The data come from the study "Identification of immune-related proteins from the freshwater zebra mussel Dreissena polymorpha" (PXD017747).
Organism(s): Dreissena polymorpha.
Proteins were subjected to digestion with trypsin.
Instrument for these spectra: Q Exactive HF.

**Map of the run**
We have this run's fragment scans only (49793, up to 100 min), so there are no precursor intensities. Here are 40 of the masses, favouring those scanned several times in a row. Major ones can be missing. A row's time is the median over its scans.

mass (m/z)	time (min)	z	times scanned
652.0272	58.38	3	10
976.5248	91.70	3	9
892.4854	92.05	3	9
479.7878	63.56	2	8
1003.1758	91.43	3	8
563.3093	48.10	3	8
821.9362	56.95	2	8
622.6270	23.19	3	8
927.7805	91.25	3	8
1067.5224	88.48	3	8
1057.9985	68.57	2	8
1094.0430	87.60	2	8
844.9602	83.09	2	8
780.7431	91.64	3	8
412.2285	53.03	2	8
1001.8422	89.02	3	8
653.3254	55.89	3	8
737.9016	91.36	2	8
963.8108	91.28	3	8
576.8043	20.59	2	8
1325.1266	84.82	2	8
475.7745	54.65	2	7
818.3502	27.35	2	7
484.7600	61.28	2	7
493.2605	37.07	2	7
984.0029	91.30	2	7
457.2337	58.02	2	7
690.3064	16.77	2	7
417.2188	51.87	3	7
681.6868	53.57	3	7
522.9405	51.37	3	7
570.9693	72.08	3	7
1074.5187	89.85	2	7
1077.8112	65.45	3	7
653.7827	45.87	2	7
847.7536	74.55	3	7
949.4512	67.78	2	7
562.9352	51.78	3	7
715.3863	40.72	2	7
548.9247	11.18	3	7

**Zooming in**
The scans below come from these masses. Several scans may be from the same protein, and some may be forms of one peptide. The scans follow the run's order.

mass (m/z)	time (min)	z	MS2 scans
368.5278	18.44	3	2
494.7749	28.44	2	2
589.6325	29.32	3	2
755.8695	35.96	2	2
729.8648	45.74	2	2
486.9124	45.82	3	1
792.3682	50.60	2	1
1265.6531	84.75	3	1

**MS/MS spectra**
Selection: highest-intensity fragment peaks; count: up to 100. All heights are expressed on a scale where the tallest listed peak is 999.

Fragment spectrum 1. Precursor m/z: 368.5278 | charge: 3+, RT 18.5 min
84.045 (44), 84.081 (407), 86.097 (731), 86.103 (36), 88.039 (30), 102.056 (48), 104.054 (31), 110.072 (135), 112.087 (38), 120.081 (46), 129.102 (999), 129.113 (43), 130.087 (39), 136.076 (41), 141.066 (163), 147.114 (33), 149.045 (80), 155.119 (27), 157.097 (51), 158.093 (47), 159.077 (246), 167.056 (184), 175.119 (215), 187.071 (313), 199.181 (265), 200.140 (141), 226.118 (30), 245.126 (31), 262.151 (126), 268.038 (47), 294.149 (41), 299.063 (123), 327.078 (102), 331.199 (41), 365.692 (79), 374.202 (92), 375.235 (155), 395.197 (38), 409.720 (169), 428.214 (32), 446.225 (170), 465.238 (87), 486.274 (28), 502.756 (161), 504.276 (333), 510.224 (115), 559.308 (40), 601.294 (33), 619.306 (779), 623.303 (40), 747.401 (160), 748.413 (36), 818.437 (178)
Fragment assignments:
y(1) 175.119
y(2) 262.151
y(3) 375.235
y(4) 504.276
y(5) 619.306
y(6) 747.401
y(6)²⁺ 374.202
y(7) 818.437
y(7)²⁺ 409.720
y(9)²⁺ 502.756
b(2) 157.097
b(9)²⁺ 465.238
y(1)-NH3 158.093
y(2)-NH3 245.126
y(5)-H2O 601.294
y(6)-NH3²⁺ 365.692
a(2) 129.102
int(GE-CO) 159.077
int(GE) 187.071
int(AK) 200.140
immonium E-H2O 84.045
immonium K-NH3 84.081
immonium L/I 86.097
immonium D 88.039
immonium E 102.056
immonium R-NH3 112.087
immonium R 129.113
Proposed sequence: VGEAKDELSR - secure, 99%
Protein: Uncharacterized protein (DPMN_059123, A0A9D4C3D2)

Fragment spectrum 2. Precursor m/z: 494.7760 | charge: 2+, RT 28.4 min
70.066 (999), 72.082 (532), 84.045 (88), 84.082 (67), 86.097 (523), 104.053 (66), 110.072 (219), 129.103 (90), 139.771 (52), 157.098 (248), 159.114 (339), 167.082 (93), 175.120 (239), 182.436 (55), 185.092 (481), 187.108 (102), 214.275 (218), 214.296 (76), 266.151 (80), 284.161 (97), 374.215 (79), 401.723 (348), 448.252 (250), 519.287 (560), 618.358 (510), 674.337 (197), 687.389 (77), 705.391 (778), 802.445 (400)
Fragment assignments:
y(1) 175.120
y(4) 448.252
y(5) 519.287
y(6) 618.358
y(7) 705.391
y(8) 802.445
y(8)²⁺ 401.723
b(2) 187.108
b(3) 284.161
b(3)-H2O 266.151
a(2) 159.114
int(SP-CO) 157.098
int(SP-H2O) 167.082
int(SP) 185.092
immonium P 70.066
immonium V 72.082
Proposed sequence: VSPSVASSVR - secure, 99%
Protein: Triosephosphate isomerase (DPMN_130330, A0A9D4H4Y6)

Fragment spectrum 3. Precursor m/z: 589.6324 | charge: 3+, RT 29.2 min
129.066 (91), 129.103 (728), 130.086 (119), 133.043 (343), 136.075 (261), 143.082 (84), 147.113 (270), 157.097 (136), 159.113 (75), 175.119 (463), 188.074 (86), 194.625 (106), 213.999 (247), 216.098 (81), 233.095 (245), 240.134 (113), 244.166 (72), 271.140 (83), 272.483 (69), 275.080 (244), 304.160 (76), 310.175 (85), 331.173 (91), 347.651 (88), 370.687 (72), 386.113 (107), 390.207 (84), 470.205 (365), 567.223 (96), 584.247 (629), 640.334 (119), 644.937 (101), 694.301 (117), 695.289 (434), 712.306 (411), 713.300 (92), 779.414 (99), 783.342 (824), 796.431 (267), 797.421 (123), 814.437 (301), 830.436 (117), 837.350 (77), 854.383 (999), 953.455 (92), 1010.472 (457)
Fragment assignments:
y(1) 147.113
y(2) 310.175
y(3) 470.205
y(4) 584.247
y(5) 712.306
y(6) 783.342
y(7) 854.383
y(8) 953.455
y(9) 1010.472
b(8) 814.437
y(1)-H2O 129.103
y(1)-NH3 130.086
y(4)-NH3 567.223
y(5)-NH3 695.289
y(7)-NH3 837.350
b(2)-NH3 240.134
b(6)-H2O 640.334
b(8)-H2O 796.431
b(8)-NH3 797.421
int(AA) 143.082
int(VG) 157.097
int(NT) 216.098
int(AAQ) 271.140
int(NC(+57.02)) 275.080
immonium C(cam) 133.043
immonium Y 136.075
Proposed sequence: QKVNTSVGVAAQNC(+57.02)YK - secure, 99%
Protein: Triosephosphate isomerase (DPMN_130330, A0A9D4H4Y6)

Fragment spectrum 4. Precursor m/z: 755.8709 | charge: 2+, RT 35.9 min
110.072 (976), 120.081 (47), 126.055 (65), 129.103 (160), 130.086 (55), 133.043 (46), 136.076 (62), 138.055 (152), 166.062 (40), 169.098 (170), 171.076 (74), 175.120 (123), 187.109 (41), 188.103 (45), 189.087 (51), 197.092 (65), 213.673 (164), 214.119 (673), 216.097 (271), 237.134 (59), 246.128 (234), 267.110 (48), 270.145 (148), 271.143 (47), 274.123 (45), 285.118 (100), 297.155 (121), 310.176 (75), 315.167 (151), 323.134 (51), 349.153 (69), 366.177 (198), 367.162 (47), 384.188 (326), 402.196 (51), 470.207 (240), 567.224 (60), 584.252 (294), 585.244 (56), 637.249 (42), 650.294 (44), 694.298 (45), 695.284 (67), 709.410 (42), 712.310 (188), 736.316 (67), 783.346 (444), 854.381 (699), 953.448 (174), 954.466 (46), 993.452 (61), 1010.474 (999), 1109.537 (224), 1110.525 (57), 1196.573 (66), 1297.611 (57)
Compared with scan 3, this peptide measures about 256.15 Da lighter. Shared peaks include that scan's y(2), y(3), y(4), y(5), y(6), y(7), y(8) and y(9).
Fragment assignments:
y(2) 310.176
y(3) 470.207
y(4) 584.252
y(5) 712.310
y(6) 783.346
y(7) 854.381
y(8) 953.448
y(9) 1010.474
y(10) 1109.537
y(11) 1196.573
y(12) 1297.611
b(2) 214.119
b(3) 315.167
b(4) 402.196
y(1)-H2O 129.103
y(1)-NH3 130.086
y(4)-NH3 567.224
y(5)-NH3 695.284
y(9)-NH3 993.452
b(2)-NH3 197.092
b(3)-H2O 297.155
b(4)-H2O 384.188
int(SV-H2O) 169.098
int(TS-H2O) 171.076
int(SV) 187.109
int(NT-CO) 188.103
int(TS) 189.087
int(NT) 216.097
immonium C(cam) 133.043
immonium Y 136.076
Proposed sequence: VNTSVGVAAQNC(+57.02)YK - secure, 99%
Protein: Triosephosphate isomerase (DPMN_130330, A0A9D4H4Y6)

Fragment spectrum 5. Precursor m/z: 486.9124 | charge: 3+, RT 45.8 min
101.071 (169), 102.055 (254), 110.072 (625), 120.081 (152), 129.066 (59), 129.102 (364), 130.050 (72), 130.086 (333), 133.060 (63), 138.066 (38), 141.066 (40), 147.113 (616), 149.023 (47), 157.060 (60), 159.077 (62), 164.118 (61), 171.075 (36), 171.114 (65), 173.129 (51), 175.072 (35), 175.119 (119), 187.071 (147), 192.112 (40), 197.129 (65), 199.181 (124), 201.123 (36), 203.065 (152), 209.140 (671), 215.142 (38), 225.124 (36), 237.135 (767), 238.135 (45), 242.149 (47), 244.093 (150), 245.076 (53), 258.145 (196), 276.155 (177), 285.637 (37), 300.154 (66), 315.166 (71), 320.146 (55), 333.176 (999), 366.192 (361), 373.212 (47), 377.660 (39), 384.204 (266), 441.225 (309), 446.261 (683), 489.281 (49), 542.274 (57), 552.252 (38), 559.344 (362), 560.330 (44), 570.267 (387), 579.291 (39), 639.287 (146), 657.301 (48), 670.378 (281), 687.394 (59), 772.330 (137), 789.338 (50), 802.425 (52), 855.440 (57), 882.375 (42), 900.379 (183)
Fragment assignments:
y(1) 147.113
y(2) 276.155
y(3) 333.176
y(4) 446.261
y(5) 559.344
y(6) 687.394
y(7) 802.425
b(2) 237.135
b(3) 384.204
b(4) 441.225
b(5) 570.267
b(5)²⁺ 285.637
b(6) 657.301
b(7) 772.330
b(8) 900.379
y(1)-H2O 129.102
y(1)-NH3 130.086
y(2)-H2O 258.145
y(3)-H2O 315.166
y(6)-NH3 670.378
b(3)-H2O 366.192
b(5)-H2O 552.252
b(6)-H2O 639.287
b(6)-H2O²⁺ 320.146
b(7)-H2O²⁺ 377.660
b(8)-H2O 882.375
a(2) 209.140
a(5) 542.274
int(GE-CO) 159.077
int(IG) 171.114
int(SD-CO) 175.072
int(GE) 187.071
int(SD) 203.065
int(QL) 242.149
int(DQ) 244.093
int(IGE) 300.154
immonium Q 101.071
immonium E 102.055
immonium H 110.072
immonium F 120.081
Proposed sequence: HVFGESDQLIGEK - secure, 99%
Protein: Triosephosphate isomerase (DPMN_130330, A0A9D4H4Y6)

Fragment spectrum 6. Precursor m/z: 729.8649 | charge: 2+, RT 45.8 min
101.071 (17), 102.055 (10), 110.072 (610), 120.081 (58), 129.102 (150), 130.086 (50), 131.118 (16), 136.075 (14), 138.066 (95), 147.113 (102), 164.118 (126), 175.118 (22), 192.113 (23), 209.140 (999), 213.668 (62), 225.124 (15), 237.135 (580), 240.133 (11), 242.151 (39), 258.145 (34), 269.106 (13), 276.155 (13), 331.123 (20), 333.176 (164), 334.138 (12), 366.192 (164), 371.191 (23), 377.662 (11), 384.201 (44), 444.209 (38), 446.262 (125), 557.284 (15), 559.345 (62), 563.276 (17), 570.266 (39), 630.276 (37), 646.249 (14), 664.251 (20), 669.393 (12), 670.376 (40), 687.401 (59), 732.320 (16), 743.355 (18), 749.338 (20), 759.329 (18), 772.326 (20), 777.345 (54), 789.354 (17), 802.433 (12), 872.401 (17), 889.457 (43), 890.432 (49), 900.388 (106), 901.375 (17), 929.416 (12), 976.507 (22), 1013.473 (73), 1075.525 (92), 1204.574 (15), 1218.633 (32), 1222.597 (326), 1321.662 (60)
The same neutral mass as scan 5, in a different charge state and at about the same time. Shared peaks include scan 5's b(8), y(1), y(2), y(3), y(4), y(5), y(6) and y(7).
Fragment assignments:
y(1) 147.113
y(2) 276.155
y(3) 333.176
y(4) 446.262
y(5) 559.345
y(6) 687.401
y(7) 802.433
y(8) 889.457
y(10) 1075.525
y(11) 1222.597
y(12) 1321.662
b(2) 237.135
b(3) 384.201
b(5) 570.266
b(7) 772.326
b(8) 900.388
b(9) 1013.473
y(1)-H2O 129.102
y(1)-NH3 130.086
y(2)-H2O 258.145
y(6)-H2O 669.393
y(6)-NH3 670.376
y(11)-H2O 1204.574
b(3)-H2O 366.192
b(7)-H2O²⁺ 377.662
a(2) 209.140
int(QL) 242.151
int(SDQ) 331.123
int(FGE) 334.138
int(SDQL) 444.209
immonium Q 101.071
immonium E 102.055
immonium H 110.072
immonium F 120.081
Proposed sequence: HVFGESDQLIGEK - secure, 99%
Protein: Triosephosphate isomerase (DPMN_130330, A0A9D4H4Y6)

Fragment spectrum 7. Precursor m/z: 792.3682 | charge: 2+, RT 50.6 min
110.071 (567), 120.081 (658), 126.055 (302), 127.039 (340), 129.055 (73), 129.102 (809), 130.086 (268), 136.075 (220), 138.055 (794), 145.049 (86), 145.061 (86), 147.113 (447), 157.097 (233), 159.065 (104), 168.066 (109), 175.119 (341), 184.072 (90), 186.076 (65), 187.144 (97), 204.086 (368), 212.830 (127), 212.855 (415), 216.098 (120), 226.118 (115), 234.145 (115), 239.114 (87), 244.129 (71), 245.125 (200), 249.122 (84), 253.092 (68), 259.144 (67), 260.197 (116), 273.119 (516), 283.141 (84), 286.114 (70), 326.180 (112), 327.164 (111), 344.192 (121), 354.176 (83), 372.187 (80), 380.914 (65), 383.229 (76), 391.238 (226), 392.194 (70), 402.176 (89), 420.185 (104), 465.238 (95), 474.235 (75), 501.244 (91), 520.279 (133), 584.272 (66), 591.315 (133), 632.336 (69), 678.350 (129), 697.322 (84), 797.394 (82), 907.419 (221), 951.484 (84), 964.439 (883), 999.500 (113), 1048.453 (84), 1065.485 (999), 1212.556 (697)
Fragment assignments:
y(1) 147.113
y(2) 260.197
y(3) 391.238
y(4) 520.279
y(5) 591.315
y(6) 678.350
y(8) 907.419
y(9) 964.439
y(10) 1065.485
y(11) 1212.556
b(2) 157.097
b(3) 244.129
b(5) 372.187
y(1)-NH3 130.086
y(10)-NH3 1048.453
b(3)-H2O 226.118
b(4)-H2O 283.141
b(5)-H2O 354.176
b(6)-H2O 501.244
a(2) 129.102
a(5) 344.192
int(GS) 145.061
int(SGA) 216.098
int(FT) 249.122
int(NSA) 273.119
immonium F 120.081
Proposed sequence: VGSGAFTGDNSAEMIK - probable, 90%
Protein: Triosephosphate isomerase (DPMN_130330, A0A9D4H4Y6)

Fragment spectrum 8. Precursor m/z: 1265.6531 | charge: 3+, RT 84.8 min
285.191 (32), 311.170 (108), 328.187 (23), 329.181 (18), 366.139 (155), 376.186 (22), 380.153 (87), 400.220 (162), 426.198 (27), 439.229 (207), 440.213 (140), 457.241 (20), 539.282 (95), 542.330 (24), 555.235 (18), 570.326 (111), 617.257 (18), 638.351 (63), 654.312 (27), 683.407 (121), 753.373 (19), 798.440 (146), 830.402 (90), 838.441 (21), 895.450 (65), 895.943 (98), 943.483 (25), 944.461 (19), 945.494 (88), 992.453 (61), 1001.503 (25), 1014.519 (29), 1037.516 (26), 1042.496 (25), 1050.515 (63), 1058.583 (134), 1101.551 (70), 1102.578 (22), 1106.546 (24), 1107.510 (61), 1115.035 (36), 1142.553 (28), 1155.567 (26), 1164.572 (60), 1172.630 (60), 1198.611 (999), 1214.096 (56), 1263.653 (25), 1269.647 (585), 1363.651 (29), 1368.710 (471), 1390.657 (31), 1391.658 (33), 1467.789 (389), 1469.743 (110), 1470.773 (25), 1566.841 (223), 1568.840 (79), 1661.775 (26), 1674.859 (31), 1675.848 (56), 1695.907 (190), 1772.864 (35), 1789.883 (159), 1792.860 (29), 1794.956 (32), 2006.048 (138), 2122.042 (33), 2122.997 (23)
Fragment assignments:
y(3) 439.229
y(6) 830.402
y(7) 943.483
y(8) 1014.519
y(9) 1101.551
y(10) 1198.611
y(11) 1269.647
y(12) 1368.710
y(13) 1467.789
y(14) 1566.841
y(15) 1695.907
y(16) 1794.956
y(18) 2006.048
b(3) 285.191
b(4) 400.220
b(5) 457.241
b(6) 570.326
b(7) 683.407
b(8) 798.440
b(9) 945.494
b(10) 1058.583
b(11) 1172.630
b(15) 1674.859
b(16) 1789.883
b(16)²⁺ 895.450
b(19)²⁺ 1050.515
b(20)²⁺ 1115.035
b(21)²⁺ 1164.572
b(22)²⁺ 1214.096
b(23)²⁺ 1263.653
b(5)-NH3 440.213
b(16)-NH3 1772.864
b(20)-NH3²⁺ 1106.546
b(21)-H2O²⁺ 1155.567
a(6) 542.330
int(PNV) 311.170
int(VEV) 328.187
int(IDF) 376.186
int(VDPN) 426.198
int(PNVEV) 539.282
int(PNVEVV) 638.351
b(15) iso1 1675.848
Proposed sequence: KGVDGIIDFINKDC(+57.02)VDPNVEVVVAPSAIYLDYTR - secure, 99%
Protein: Triosephosphate isomerase (DPMN_130330, A0A9D4H4Y6)

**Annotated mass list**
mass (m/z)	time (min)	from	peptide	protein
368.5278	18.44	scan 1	VGEAKDELSR	Uncharacterized protein (A0A9D4C3D2)
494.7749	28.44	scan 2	VSPSVASSVR	Triosephosphate isomerase (A0A9D4H4Y6)
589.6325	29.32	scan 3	QKVNTSVGVAAQNC(+57.02)YK	Triosephosphate isomerase (A0A9D4H4Y6)
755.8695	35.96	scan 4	VNTSVGVAAQNC(+57.02)YK	Triosephosphate isomerase (A0A9D4H4Y6)
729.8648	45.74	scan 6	HVFGESDQLIGEK	Triosephosphate isomerase (A0A9D4H4Y6)
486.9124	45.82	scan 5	HVFGESDQLIGEK	Triosephosphate isomerase (A0A9D4H4Y6)
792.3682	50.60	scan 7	VGSGAFTGDNSAEMIK	Triosephosphate isomerase (A0A9D4H4Y6)
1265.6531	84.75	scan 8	KGVDGIIDFINKDC(+57.02)VDPNVEVVVAPSAIYLDYTR	Triosephosphate isomerase (A0A9D4H4Y6)

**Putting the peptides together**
- Scans 2, 3, 4, 5, 6, 7 and 8: 6 peptides of Triosephosphate isomerase (DPMN_130330, A0A9D4H4Y6). These scans cover residues 20-85, 101-113 and 199-208 of its 251 residues.